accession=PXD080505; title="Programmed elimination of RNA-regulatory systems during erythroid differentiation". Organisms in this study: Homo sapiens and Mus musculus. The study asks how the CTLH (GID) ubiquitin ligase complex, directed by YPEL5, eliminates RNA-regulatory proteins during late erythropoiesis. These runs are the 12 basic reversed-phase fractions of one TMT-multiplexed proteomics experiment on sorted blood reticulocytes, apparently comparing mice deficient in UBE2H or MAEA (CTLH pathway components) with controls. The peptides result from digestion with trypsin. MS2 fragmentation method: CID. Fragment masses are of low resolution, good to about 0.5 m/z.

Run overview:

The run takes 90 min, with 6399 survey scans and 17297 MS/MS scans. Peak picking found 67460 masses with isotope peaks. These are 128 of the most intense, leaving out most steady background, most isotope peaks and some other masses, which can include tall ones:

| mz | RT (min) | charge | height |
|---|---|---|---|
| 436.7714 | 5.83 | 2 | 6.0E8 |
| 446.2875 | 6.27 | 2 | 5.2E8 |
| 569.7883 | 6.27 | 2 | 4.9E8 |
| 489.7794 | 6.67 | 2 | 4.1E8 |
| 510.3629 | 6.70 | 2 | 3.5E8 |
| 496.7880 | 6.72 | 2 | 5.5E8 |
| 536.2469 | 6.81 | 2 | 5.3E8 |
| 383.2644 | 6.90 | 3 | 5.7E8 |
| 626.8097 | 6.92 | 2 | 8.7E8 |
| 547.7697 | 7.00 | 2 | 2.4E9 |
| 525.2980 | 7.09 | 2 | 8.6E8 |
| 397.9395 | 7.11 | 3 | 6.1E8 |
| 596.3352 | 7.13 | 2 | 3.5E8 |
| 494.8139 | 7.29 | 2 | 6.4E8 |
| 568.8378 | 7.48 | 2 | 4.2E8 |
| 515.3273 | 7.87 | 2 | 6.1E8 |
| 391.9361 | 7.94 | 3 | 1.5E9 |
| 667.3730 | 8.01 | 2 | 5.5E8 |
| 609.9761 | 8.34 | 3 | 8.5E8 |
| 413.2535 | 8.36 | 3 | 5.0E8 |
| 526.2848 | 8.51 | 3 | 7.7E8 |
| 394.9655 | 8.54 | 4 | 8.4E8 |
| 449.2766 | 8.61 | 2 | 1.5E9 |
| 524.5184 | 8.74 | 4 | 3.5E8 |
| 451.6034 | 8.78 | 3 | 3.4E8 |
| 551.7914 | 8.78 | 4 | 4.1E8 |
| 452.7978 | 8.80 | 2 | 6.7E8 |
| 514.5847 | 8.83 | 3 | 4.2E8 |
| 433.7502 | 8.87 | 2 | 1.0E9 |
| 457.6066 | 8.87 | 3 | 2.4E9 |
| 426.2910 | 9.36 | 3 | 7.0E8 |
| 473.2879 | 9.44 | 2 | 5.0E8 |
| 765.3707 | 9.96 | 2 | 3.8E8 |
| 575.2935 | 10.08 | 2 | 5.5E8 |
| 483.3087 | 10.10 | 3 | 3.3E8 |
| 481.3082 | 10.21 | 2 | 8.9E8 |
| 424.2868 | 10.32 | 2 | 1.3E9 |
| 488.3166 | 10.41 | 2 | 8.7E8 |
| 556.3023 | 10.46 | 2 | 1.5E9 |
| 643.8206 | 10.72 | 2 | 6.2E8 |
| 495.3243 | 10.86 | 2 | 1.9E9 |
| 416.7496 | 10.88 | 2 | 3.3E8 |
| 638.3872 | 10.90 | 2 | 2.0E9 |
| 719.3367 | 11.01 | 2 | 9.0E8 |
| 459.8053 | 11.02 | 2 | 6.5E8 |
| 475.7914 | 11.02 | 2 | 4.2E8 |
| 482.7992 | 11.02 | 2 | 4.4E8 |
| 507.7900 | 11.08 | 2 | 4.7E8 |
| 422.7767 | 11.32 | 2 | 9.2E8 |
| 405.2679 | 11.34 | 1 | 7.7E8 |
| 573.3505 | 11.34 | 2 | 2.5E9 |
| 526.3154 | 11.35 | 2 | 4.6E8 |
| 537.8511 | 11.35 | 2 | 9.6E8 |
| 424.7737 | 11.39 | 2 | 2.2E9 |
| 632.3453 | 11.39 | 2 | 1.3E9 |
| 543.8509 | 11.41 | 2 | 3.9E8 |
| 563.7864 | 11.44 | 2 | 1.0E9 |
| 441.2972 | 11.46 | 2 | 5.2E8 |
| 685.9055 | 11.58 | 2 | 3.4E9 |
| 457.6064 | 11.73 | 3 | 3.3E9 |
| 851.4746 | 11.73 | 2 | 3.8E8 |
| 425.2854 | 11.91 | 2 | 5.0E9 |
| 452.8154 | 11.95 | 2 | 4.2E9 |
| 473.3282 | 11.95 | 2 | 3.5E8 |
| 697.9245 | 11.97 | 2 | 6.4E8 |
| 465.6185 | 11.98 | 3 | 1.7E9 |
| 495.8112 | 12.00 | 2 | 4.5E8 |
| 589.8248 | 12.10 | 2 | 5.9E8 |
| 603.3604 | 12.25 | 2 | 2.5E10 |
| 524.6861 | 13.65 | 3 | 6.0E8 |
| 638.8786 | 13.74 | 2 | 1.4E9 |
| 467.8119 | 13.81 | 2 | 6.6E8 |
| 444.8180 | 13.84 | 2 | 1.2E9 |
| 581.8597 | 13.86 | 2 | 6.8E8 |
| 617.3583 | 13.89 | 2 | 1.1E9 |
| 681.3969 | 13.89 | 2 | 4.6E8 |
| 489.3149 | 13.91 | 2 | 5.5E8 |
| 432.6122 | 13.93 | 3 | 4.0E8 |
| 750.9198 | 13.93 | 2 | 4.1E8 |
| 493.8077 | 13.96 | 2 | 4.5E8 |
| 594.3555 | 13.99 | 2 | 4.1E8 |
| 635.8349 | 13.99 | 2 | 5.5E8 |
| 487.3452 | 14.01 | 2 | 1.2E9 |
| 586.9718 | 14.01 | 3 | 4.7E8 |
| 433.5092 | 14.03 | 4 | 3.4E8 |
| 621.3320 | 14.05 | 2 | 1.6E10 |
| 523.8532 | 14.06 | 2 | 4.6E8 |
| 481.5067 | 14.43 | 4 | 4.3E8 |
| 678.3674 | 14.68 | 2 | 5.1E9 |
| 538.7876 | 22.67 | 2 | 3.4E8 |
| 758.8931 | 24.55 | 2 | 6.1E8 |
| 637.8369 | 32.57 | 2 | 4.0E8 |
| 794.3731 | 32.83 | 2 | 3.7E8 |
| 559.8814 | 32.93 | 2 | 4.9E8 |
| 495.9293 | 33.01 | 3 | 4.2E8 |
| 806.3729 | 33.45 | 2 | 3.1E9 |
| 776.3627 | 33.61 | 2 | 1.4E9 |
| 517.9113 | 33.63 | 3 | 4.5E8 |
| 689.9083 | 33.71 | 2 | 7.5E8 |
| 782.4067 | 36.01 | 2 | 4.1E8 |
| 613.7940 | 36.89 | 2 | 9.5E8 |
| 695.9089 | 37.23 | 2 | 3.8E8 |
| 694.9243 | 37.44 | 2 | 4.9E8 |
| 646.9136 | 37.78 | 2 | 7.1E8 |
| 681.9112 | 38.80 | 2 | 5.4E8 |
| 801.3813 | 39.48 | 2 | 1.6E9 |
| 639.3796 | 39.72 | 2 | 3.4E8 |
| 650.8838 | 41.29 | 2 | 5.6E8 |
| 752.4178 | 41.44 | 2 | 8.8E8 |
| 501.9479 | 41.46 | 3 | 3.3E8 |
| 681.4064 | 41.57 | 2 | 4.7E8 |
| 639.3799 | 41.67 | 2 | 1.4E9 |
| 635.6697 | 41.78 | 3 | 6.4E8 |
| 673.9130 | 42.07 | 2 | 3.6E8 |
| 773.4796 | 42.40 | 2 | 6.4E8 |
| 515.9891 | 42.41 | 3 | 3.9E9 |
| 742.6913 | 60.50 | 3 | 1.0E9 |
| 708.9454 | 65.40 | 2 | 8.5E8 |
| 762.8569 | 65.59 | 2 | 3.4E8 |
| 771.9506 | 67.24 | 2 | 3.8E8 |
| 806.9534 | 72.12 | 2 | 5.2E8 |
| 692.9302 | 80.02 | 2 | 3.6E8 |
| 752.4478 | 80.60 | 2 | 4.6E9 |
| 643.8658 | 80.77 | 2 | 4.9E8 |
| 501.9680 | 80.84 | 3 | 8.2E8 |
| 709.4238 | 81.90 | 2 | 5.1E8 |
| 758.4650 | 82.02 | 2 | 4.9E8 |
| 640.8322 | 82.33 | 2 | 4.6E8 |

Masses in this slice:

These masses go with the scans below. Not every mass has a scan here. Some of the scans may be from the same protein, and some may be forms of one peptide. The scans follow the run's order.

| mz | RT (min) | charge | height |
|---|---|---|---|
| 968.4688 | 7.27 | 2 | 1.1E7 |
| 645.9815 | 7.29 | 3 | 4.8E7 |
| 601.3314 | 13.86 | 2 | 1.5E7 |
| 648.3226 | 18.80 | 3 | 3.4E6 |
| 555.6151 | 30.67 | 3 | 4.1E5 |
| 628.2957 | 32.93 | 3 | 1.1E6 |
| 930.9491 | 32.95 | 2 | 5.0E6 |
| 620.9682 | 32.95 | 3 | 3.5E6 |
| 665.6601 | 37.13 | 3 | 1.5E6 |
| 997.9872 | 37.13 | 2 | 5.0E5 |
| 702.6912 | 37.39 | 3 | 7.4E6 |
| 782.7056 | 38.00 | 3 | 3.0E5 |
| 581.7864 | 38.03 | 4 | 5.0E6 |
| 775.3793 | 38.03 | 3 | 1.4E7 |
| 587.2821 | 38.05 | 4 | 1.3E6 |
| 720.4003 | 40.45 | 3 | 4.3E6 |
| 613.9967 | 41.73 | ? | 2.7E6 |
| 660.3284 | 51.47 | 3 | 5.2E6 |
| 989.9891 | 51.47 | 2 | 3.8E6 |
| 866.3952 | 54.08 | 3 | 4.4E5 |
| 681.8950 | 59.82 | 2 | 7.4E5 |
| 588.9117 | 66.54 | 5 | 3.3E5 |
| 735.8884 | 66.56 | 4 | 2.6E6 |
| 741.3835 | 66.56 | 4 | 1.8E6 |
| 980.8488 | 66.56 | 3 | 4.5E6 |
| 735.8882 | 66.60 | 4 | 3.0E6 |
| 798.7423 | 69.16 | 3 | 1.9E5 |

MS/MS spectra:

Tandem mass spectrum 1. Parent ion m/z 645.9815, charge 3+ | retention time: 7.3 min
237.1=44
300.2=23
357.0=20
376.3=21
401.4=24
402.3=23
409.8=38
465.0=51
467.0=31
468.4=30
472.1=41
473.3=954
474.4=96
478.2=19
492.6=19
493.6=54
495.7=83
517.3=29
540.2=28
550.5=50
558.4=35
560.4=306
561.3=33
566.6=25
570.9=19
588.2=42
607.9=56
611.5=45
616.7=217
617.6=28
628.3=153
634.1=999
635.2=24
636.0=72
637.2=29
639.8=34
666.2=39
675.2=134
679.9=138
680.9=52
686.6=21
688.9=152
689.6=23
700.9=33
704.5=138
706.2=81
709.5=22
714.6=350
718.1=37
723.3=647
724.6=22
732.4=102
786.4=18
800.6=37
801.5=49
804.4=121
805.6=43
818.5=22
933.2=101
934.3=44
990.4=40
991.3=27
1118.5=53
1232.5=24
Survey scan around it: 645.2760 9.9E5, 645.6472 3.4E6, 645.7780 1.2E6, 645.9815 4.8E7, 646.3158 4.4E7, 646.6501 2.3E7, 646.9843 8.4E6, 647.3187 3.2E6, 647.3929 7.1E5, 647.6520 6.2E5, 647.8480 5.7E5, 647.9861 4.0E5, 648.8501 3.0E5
Labelled peaks:
y1	376.3
y2	473.3
y3	560.4
y5	704.5
y6	818.5
y6++	409.8
b3	517.3
b4	588.2
b6	804.4
b7	933.2
b8	990.4
b8++	495.7
b9	1118.5
b10	1232.5
b10++	616.7
b12++	688.9
b13++	732.4
b12-H2O++	679.9
b13-H2O++	723.3
b5 or y11++	675.2
y2 M+1	474.4
y3 M+1	561.3
b6 M+1	805.6
b7 M+1	934.3
b8 M+1	991.3
Possible peptides:
* [TMT6plex]-GDDASEEGQNGSSPK[TMT6plex] (0.99)

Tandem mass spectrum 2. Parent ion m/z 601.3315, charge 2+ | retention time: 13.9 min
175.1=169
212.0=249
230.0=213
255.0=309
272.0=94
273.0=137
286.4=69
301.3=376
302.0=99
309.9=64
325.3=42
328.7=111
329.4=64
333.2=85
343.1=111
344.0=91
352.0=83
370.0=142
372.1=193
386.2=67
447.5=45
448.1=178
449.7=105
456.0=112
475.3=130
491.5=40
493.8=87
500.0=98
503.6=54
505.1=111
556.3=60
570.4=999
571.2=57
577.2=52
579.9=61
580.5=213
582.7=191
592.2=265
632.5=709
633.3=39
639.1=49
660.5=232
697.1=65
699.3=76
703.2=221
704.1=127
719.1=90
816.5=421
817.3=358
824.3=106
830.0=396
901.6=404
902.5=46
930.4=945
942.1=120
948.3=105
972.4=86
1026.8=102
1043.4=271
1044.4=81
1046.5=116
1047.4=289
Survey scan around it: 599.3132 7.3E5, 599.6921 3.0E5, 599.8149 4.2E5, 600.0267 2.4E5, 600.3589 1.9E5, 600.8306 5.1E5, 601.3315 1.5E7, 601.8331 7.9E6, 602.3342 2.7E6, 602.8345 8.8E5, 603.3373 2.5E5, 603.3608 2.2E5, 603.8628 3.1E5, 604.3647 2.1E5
Labelled peaks:
y1	175.1
y2	272.0
y3	386.2
y5	570.4
y6	699.3
y8	901.6
b1	301.3
b2	372.1
b4	632.5
b6	816.5
b7	930.4
a3	475.3
prec-H2O++	592.2
y5 M+1	571.2
Possible peptides:
* [TMT6plex]-AAMEAINPR (0.99)

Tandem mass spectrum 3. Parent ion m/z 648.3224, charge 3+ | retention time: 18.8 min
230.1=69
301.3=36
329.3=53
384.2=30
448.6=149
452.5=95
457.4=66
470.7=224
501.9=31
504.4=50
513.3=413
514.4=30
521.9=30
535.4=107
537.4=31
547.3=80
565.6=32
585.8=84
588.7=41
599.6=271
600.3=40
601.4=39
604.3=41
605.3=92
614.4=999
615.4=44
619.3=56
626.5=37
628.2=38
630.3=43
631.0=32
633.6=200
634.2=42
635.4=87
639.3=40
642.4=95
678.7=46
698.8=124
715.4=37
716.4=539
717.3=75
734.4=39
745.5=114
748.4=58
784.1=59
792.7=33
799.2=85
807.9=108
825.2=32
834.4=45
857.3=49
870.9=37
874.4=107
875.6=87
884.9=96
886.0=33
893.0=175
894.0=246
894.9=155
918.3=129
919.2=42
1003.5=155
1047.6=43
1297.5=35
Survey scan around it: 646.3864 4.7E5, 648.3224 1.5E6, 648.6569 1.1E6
Labelled peaks:
y5	547.3
y7	745.5
y8	874.4
y9++	513.3
y11++	614.4
y13++	715.4
y15++	807.9
b1	329.3
b2	457.4
b5	716.4
b7	918.3
b8++	535.4
b9++	599.6
b10	1297.5
b11++	698.8
b12++	748.4
b13++	784.1
b14++	834.4
b15++	884.9
y11-H2O++	605.3
prec-H2O+++	642.4
b5 M+1	717.3
b7 M+1	919.2
Possible peptides:
* [TMT6plex]-VQGSDSDEEVVVATTR and a sodium ion in place of a proton (+21.982 Da), position not fixed by the fragments (0.90)

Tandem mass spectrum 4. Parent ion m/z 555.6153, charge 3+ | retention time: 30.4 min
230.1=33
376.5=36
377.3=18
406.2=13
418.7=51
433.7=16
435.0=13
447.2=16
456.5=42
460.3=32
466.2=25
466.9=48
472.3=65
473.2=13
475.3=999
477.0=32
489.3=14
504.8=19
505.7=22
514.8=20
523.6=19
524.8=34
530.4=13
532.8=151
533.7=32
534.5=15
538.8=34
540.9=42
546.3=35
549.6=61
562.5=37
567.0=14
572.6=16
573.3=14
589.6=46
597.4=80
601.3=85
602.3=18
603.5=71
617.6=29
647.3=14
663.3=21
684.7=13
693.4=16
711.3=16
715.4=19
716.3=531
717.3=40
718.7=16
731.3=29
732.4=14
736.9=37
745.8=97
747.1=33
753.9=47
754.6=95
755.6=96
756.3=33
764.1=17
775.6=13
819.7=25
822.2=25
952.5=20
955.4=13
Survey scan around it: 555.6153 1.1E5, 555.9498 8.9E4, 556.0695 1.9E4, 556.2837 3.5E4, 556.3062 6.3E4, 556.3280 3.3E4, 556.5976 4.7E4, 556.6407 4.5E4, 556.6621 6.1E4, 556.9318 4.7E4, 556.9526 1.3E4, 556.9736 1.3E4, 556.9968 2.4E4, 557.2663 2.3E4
Labelled peaks: no ion series assigned
Possible peptides: not identified

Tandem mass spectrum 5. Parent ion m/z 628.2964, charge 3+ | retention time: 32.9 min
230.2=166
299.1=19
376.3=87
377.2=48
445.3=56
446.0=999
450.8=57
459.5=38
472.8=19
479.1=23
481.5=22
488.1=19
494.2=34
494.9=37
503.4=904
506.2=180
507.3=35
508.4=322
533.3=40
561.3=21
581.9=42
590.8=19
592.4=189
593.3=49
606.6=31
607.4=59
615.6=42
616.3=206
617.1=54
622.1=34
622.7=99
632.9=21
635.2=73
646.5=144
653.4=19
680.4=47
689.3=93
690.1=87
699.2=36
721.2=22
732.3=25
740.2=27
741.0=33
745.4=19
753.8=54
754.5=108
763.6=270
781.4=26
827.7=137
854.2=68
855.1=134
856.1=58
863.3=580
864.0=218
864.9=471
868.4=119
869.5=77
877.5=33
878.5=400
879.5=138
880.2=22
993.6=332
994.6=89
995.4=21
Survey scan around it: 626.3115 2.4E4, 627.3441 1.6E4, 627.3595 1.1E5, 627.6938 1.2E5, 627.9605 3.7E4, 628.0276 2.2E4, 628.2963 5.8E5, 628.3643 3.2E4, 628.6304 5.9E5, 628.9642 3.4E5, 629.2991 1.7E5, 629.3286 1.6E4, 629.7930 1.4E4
Labelled peaks:
y1	376.3
y3	592.4
y5	868.4
y6++	503.4
y9++	689.3
b2	506.2
b3	635.2
b4	763.6
b5	878.5
b6++	508.4
b7++	581.9
b8++	646.5
b10++	754.5
a3	607.4
y8-NH3++ or y8-H2O++	616.3
prec-H2O+++	622.7
b2 M+1	507.3
y3 M+1	593.3
y5 M+1	869.5
b5 M+1	879.5
Possible peptides:
* [TMT6plex]-FEEQDDFESEK[TMT6plex] + a sodium ion in place of a proton (+21.982 Da) (site open) (0.90)

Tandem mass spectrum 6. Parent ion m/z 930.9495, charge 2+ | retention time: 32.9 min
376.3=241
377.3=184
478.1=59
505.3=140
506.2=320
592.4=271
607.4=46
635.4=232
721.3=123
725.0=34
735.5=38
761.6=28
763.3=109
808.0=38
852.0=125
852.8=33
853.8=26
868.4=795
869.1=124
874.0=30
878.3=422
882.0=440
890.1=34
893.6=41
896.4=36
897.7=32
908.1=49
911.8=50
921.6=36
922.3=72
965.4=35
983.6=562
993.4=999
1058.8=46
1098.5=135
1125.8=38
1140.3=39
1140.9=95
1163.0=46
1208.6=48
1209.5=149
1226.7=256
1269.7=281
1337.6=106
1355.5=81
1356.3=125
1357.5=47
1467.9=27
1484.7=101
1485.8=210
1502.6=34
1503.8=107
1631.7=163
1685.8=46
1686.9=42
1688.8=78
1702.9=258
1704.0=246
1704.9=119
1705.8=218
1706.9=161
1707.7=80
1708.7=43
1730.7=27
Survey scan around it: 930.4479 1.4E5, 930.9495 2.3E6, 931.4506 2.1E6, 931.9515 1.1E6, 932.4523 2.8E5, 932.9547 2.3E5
Relative to scan 5, this peptide measures about 21.98 Da lighter. Recurring here: that scan's b2, b3, b4, b5, y1, y3 and y5.
Labelled peaks:
y1	376.3
y2	505.3
y3	592.4
y4	721.3
y5	868.4
y6	983.6
y7	1098.5
y8	1226.7
y9	1355.5
y10	1484.7
b2	506.2
b3	635.4
b4	763.3
b5	878.3
b6	993.4
b7	1140.3
b8	1269.7
b10	1485.8
y8-H2O	1208.6
y8-NH3	1209.5
y9-H2O	1337.6
a2	478.1
a3	607.4
a4	735.5
Possible peptides:
* [TMT6plex]-FEEQDDFESEK[TMT6plex] (0.99)

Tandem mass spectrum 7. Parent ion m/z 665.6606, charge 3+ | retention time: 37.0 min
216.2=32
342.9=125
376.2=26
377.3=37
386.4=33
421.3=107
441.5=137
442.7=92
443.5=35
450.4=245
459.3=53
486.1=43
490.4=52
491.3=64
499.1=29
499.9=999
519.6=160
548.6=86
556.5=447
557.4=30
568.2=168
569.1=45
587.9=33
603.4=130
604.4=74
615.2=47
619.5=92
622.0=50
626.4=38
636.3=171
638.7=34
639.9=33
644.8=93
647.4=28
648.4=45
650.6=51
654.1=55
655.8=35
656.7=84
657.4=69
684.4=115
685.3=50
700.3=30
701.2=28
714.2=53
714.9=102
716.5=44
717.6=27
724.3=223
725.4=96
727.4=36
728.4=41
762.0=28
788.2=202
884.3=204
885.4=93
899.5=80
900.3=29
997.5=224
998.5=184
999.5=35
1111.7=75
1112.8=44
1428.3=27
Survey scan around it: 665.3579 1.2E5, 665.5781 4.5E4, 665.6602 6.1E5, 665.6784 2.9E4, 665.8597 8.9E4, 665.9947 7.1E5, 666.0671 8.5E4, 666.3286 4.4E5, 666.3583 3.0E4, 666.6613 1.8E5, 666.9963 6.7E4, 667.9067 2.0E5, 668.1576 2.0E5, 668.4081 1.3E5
Labelled peaks:
y3	421.3
y4	568.2
y6	724.3
y7	884.3
y7++	442.7
y8	997.5
y9++	548.6
y11++	656.7
b3	459.3
b5	684.4
b5++	342.9
b7	899.5
b7++	450.4
b8++	499.9
b9	1111.7
b9++	556.5
b10++	636.3
b13++	788.2
y11-H2O++	647.4
y4 M+1	569.1
b5 M+1	685.3
y6 M+1	725.4
y7 M+1	885.4
b9 M+1	1112.8
Possible peptides:
* [TMT6plex]-TAGPQSQVLC[Carbamidomethyl]GVM[Oxidation]MDR (0.90)
* [TMT6plex]-TAGPQSQVLC[Carbamidomethyl]GVMM[Oxidation]DR (0.05)
Too few site-determining ions to place the modification firmly.

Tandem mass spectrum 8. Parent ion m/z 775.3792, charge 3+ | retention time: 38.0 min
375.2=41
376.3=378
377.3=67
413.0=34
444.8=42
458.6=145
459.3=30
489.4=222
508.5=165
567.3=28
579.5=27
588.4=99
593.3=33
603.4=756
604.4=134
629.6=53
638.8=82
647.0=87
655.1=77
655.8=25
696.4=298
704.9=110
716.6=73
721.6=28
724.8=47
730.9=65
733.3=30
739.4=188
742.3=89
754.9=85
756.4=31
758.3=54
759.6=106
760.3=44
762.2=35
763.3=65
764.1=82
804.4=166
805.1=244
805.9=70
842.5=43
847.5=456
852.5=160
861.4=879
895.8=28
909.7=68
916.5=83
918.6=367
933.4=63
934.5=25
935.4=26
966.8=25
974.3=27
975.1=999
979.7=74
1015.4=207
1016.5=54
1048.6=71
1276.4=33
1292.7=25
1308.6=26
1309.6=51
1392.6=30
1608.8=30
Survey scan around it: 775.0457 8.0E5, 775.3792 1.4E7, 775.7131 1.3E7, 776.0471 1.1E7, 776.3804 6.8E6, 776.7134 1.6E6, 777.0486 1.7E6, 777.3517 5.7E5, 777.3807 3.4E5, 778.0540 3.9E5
Labelled peaks:
y1	376.3
y2	489.4
y3	603.4
y4	716.6
y6	933.4
y7	1048.6
y9	1309.6
y9++	655.8
y10++	704.9
y14++	979.7
b3	593.3
b5	916.5
b5++	458.6
b6	1015.4
b6++	508.5
b7++	588.4
b8	1276.4
b8++	638.8
b11	1608.8
b11++	805.1
b12++	861.4
b13++	918.6
b14++	975.1
b12-H2O++	852.5
y3 M+1	604.4
y6 M+1	934.5
b6 M+1	1016.5
Possible peptides:
* [TMT6plex]-HPEC[Carbamidomethyl]YVC[Carbamidomethyl]TDC[Carbamidomethyl]GINLK[TMT6plex] (0.99)

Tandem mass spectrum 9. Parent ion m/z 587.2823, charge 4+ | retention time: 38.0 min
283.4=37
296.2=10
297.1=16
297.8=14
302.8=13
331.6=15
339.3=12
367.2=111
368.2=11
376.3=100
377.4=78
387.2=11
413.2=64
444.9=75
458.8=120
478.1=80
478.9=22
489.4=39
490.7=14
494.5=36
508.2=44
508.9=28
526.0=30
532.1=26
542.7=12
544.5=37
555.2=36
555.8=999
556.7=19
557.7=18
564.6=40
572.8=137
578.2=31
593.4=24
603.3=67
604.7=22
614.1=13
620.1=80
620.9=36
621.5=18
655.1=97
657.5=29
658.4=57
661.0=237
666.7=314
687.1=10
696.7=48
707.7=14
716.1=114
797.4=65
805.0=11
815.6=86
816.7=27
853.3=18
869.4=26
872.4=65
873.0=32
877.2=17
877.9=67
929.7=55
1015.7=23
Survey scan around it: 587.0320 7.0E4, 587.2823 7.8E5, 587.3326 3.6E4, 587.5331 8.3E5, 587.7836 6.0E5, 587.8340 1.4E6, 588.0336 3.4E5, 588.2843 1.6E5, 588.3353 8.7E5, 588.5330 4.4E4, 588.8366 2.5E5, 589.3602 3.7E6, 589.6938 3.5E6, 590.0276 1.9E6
Against scan 8, the neutral mass is about 21.98 Da heavier. Recurring here: that scan's b3, b5++, y1, y2 and y3. Shifted by that mass, divided by the ion's charge: that scan's b11++ to 815.6, b12++ to 872.4, y9++ to 666.7, y10++ to 716.1.
Labelled peaks:
y1	376.3
y2	489.4
y3	603.3
y9++	666.7
y10++	716.1
y11++	797.4
b1	367.2
b3	593.4
b5++	458.8
b11++	815.6
b12++	872.4
b1 M+1	368.2
Possible peptides:
* [TMT6plex]-HPEC[Carbamidomethyl]YVC[Carbamidomethyl]TDC[Carbamidomethyl]GINLK[TMT6plex] with a sodium ion in place of a proton (+21.982 Da) (unlocalised) (0.90)

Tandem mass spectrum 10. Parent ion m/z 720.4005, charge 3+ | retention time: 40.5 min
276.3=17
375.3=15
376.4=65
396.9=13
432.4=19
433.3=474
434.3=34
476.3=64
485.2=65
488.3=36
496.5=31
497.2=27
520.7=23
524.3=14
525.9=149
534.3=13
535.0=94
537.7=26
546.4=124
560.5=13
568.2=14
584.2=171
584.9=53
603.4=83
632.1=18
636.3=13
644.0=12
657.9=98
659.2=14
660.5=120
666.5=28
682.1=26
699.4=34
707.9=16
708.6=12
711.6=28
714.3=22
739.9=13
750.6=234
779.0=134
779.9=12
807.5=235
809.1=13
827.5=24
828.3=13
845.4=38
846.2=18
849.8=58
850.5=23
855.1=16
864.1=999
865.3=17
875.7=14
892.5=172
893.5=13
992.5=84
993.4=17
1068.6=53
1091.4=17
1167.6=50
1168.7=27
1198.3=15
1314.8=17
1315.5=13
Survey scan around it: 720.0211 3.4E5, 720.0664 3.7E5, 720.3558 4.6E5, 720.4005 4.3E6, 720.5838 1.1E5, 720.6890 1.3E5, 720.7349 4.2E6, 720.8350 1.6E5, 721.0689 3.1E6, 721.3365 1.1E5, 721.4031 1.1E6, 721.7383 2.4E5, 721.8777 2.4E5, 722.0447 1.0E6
Labelled peaks:
y1	376.4
y2	433.3
y3	546.4
y4	603.4
y5	660.5
y7	845.4
y8	992.5
y8++	497.2
b7++	485.2
b8	1068.6
b8++	535.0
b9	1167.6
b9++	584.2
b10++	657.9
b12++	750.6
b13++	779.0
b14++	807.5
b15++	864.1
b16++	892.5
y6-H2O	699.4
y7-H2O	827.5
b6-H2O	850.5
b8-H2O++	525.9
y2 M+1	434.3
y7-H2O M+1	828.3
y7 M+1	846.2
y8 M+1	993.4
b9 M+1	1168.7
Possible peptides:
* [TMT6plex]-HEVSGETVVFQGGGLGK[TMT6plex] (0.99)

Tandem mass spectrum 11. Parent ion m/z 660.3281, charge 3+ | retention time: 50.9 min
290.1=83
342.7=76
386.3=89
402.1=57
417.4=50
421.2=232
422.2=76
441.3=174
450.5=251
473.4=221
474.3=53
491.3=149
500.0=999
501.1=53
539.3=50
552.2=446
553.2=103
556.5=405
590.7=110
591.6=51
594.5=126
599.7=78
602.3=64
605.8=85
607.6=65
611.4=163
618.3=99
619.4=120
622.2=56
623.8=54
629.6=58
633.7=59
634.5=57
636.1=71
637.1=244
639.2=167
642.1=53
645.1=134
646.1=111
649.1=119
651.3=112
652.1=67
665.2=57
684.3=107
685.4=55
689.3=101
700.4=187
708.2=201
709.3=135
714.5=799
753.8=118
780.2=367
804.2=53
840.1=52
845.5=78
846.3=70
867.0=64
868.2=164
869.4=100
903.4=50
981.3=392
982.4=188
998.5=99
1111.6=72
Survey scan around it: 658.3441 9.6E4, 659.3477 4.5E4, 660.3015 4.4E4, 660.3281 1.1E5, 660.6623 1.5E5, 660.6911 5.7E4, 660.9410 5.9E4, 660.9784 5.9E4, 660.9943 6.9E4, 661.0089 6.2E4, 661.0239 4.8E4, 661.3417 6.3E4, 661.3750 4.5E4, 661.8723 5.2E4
Compared with scan 7, the neutral mass is about 16.00 Da lighter. Recurring here: that scan's b5, b8++, b9 and y3. Moved by the same mass, divided by the ion's charge: that scan's b13++ to 780.2, y4 to 552.2, y6 to 708.2, y7 to 868.2, y8 to 981.3.
Labelled peaks:
y2	290.1
y3	421.2
y4	552.2
y5	651.3
y6	708.2
y7	868.2
y8	981.3
y8++	491.3
b2	402.1
b5	684.3
b8	998.5
b8++	500.0
b9	1111.6
b12++	714.5
b13++	780.2
b14++	845.5
b3-H2O	441.3
b9++ or b4	556.5
y3 M+1	422.2
y4 M+1	553.2
b5 M+1	685.4
y7 M+1	869.4
y8 M+1	982.4
Possible peptides:
* [TMT6plex]-TAGPQSQVLC[Carbamidomethyl]GVMMDR (0.99)

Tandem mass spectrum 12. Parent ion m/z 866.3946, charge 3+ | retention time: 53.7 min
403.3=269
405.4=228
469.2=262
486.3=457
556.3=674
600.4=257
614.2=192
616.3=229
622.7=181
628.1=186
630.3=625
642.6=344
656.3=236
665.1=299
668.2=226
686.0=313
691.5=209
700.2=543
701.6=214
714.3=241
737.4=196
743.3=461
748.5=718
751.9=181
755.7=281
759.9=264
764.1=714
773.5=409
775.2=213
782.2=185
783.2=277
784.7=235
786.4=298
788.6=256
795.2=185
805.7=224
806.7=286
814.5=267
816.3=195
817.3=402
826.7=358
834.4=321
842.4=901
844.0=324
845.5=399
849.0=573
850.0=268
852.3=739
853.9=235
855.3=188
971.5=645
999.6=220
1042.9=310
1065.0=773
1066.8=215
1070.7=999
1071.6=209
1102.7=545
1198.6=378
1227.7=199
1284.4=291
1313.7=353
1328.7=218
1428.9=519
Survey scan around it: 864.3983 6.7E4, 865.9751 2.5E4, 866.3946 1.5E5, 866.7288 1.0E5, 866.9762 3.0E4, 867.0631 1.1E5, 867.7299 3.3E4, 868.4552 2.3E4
Labelled peaks:
y3	469.2
y6	786.4
y11	1284.4
y11++	642.6
y12++	700.2
y13++	764.1
b5	743.3
b6	842.4
b7	971.5
b9	1198.6
b10	1313.7
b11++	686.0
b14++	849.0
b17++	999.6
b18++	1065.0
y10++ or b4	614.2
Possible peptides:
* [TMT6plex]-ALAEEVEVQDGPNDDGEMFM[Oxidation]R (0.95)

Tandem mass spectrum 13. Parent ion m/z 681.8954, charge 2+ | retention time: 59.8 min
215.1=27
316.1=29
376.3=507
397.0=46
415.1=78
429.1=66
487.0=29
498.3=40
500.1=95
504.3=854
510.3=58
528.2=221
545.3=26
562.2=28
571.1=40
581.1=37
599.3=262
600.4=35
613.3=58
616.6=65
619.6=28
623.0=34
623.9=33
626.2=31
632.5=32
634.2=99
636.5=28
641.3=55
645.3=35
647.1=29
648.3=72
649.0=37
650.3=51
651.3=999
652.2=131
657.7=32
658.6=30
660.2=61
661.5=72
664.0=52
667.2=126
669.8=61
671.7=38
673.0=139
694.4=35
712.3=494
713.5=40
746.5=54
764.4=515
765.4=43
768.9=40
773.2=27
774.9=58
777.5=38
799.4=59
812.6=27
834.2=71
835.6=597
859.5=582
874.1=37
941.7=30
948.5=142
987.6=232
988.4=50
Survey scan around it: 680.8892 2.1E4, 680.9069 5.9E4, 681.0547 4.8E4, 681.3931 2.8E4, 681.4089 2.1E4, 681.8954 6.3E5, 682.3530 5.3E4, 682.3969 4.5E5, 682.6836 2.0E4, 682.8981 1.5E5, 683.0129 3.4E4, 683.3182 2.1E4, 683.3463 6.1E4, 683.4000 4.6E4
Labelled peaks:
y1	376.3
y2	504.3
y3	651.3
y4	764.4
y5	835.6
y6	948.5
b2	215.1
b4	415.1
b5	528.2
b6	599.3
b7	712.3
b8	859.5
b9	987.6
y3-NH3	634.2
y4-H2O	746.5
b7-H2O	694.4
a3	316.1
prec-H2O++	673.0
b6 M+1	600.4
y3 M+1	652.2
b7 M+1	713.5
y4 M+1	765.4
Possible peptides:
* VDEAIALFQK[TMT6plex] (0.99)

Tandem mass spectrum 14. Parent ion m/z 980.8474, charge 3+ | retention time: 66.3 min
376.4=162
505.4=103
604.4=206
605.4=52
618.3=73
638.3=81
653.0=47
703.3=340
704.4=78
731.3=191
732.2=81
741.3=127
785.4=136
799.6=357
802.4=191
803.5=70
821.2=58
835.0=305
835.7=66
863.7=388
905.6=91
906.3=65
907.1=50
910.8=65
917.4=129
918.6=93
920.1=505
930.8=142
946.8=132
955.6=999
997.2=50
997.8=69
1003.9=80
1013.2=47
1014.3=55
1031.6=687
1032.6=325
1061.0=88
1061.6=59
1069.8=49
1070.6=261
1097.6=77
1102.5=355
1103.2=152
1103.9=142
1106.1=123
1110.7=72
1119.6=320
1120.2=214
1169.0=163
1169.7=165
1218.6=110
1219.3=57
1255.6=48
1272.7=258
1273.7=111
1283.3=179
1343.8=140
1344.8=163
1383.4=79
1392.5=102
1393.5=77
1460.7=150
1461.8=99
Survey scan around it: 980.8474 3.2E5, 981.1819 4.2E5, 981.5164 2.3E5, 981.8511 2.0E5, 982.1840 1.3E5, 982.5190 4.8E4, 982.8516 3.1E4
Labelled peaks:
y1	376.4
y2	505.4
y3	604.4
y4	703.3
y5	802.4
y8	1102.5
y10	1272.7
y11	1343.8
y12++	741.3
b4	618.3
b5	731.3
b6	917.4
b11	1460.7
b12++	799.6
b13++	835.0
b14++	863.7
b15++	920.1
b19++	1119.6
b20++	1169.0
b21++	1218.6
b22++	1283.3
y5-NH3	785.4
y10-NH3	1255.6
b17-H2O++	997.2
b18-H2O++	1061.0
y16++ or b16++	955.6
y7 or b7	1031.6
y3 M+1	605.4
y4 M+1	704.4
b5 M+1	732.2
y5 M+1	803.5
b6 M+1	918.6
y10 M+1	1273.7
b11 M+1	1461.8
Possible peptides:
* [TMT6plex]-GETTLWNPGC[Carbamidomethyl]DHAGIATQVVVEK[TMT6plex] (0.99)

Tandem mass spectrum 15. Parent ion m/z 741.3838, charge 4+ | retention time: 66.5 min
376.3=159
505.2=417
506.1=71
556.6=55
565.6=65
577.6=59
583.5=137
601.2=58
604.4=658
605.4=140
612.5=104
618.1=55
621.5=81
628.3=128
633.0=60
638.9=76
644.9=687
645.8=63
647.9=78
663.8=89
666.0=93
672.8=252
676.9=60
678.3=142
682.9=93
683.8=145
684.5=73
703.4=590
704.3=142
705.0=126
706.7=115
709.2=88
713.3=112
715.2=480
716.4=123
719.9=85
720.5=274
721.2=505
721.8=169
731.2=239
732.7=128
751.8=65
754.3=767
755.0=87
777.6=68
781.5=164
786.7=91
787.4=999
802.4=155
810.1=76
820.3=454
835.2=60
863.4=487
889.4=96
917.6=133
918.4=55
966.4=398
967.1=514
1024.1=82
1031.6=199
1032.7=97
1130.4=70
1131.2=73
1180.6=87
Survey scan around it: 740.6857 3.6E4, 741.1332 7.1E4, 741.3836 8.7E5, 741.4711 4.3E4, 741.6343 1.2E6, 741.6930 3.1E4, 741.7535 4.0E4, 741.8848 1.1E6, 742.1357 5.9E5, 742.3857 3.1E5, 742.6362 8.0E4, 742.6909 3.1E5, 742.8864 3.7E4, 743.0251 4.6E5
Labelled peaks: no ion series assigned
Possible peptides: unidentified

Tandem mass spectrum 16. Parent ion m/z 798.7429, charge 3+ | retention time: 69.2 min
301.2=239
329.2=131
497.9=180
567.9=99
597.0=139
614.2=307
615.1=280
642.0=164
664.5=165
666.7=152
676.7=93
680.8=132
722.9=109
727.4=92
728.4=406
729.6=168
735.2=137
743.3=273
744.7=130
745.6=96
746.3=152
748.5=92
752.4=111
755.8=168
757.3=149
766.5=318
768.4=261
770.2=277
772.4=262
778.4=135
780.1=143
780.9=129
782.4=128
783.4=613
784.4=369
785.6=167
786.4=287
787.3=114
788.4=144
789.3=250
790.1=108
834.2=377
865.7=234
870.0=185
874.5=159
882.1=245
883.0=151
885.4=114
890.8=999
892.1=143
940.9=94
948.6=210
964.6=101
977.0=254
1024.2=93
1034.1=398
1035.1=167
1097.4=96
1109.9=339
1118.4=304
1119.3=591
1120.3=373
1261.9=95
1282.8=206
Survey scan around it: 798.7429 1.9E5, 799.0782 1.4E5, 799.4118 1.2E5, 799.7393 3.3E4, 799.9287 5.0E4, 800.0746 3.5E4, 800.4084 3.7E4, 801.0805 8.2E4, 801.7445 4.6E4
Labelled peaks:
y3	664.5
y8++	642.0
y11++	834.2
y12++	890.8
y13++	948.6
y14++	977.0
b1	329.2
b4	614.2
b5	728.4
b10++	680.8
b11++	744.7
b13++	865.7
a1	301.2
b5 M+1	729.6
Possible peptides:
* [TMT6plex]-VIGDNPWTPEQLEQC[Carbamidomethyl]K[TMT6plex], carrying a sodium ion in place of a proton (+21.982 Da) at an undetermined site (0.90)

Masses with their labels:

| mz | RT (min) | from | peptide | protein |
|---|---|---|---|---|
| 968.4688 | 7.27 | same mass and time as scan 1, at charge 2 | [TMT6plex]-GDDASEEGQNGSSPK[TMT6plex] | Add1 |
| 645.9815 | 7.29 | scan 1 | [TMT6plex]-GDDASEEGQNGSSPK[TMT6plex] | Add1 |
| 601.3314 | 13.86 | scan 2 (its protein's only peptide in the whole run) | [TMT6plex]-AAMEAINPR | Elp1 (rests on one peptide) |
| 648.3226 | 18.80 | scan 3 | [TMT6plex]-VQGSDSDEEVVVATTR with a sodium ion in place of a proton (+21.982 Da) (unlocalised) | Vars1 |
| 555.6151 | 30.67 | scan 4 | unassigned | - |
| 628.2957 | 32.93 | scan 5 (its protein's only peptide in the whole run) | [TMT6plex]-FEEQDDFESEK[TMT6plex] and a sodium ion in place of a proton (+21.982 Da), position not fixed by the fragments | Osbpl8 (rests on one peptide) |
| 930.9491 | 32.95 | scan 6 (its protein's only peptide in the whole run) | [TMT6plex]-FEEQDDFESEK[TMT6plex] | Osbpl8 (rests on one peptide) |
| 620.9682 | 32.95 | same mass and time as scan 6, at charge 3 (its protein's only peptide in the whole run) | [TMT6plex]-FEEQDDFESEK[TMT6plex] | Osbpl8 (rests on one peptide) |
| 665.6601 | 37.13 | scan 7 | [TMT6plex]-TAGPQSQVLC[Carbamidomethyl]GVM[Oxidation]MDR (site uncertain) | Add1 |
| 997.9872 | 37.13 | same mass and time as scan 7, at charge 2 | [TMT6plex]-TAGPQSQVLC[Carbamidomethyl]GVM[Oxidation]MDR (site uncertain) | Add1 |
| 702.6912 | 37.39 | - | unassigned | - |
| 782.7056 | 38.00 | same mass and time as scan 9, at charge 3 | [TMT6plex]-HPEC[Carbamidomethyl]YVC[Carbamidomethyl]TDC[Carbamidomethyl]GINLK[TMT6plex] + a sodium ion in place of a proton (+21.982 Da) (site open) | Pdlim1 |
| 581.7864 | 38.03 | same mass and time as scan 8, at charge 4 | [TMT6plex]-HPEC[Carbamidomethyl]YVC[Carbamidomethyl]TDC[Carbamidomethyl]GINLK[TMT6plex] | Pdlim1 |
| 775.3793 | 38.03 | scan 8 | [TMT6plex]-HPEC[Carbamidomethyl]YVC[Carbamidomethyl]TDC[Carbamidomethyl]GINLK[TMT6plex] | Pdlim1 |
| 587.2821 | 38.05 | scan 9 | [TMT6plex]-HPEC[Carbamidomethyl]YVC[Carbamidomethyl]TDC[Carbamidomethyl]GINLK[TMT6plex] with a sodium ion in place of a proton (+21.982 Da) (unlocalised) | Pdlim1 |
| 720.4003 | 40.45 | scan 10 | [TMT6plex]-HEVSGETVVFQGGGLGK[TMT6plex] | Ecpas |
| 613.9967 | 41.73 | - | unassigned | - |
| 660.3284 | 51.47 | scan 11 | [TMT6plex]-TAGPQSQVLC[Carbamidomethyl]GVMMDR | Add1 |
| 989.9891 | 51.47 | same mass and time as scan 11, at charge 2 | [TMT6plex]-TAGPQSQVLC[Carbamidomethyl]GVMMDR | Add1 |
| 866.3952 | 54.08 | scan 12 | [TMT6plex]-ALAEEVEVQDGPNDDGEMFM[Oxidation]R | Cyc1 |
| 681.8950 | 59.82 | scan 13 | VDEAIALFQK[TMT6plex] | Vars1 |
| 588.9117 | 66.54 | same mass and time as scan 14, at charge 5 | [TMT6plex]-GETTLWNPGC[Carbamidomethyl]DHAGIATQVVVEK[TMT6plex] | Vars1 |
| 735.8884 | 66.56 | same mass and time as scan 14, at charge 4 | [TMT6plex]-GETTLWNPGC[Carbamidomethyl]DHAGIATQVVVEK[TMT6plex] | Vars1 |
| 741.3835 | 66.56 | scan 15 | unassigned | - |
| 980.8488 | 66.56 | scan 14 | [TMT6plex]-GETTLWNPGC[Carbamidomethyl]DHAGIATQVVVEK[TMT6plex] | Vars1 |
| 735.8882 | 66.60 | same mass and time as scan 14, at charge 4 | [TMT6plex]-GETTLWNPGC[Carbamidomethyl]DHAGIATQVVVEK[TMT6plex] | Vars1 |
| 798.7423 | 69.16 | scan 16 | [TMT6plex]-VIGDNPWTPEQLEQC[Carbamidomethyl]K[TMT6plex] with a sodium ion in place of a proton (+21.982 Da) (unlocalised) | Ecpas |

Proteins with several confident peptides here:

- Scans 1, 7 and 11: 2 peptides of Alpha-adducin (Add1, Q9QYC0). These scans cover residues 453-467 and 516-531 of its 735 residues.
- Scans 3, 13 and 14: 3 peptides of Valine--tRNA ligase (Vars1, Q9Z1Q9). These scans cover residues 371-393, 521-536 and 1252-1261 of its 1263 residues.
- Scans 10 and 16: 2 peptides of Proteasome adapter and scaffold protein ECM29 (Ecpas, Q6PDI5). These scans cover residues 224-239 and 1035-1051 of its 1840 residues.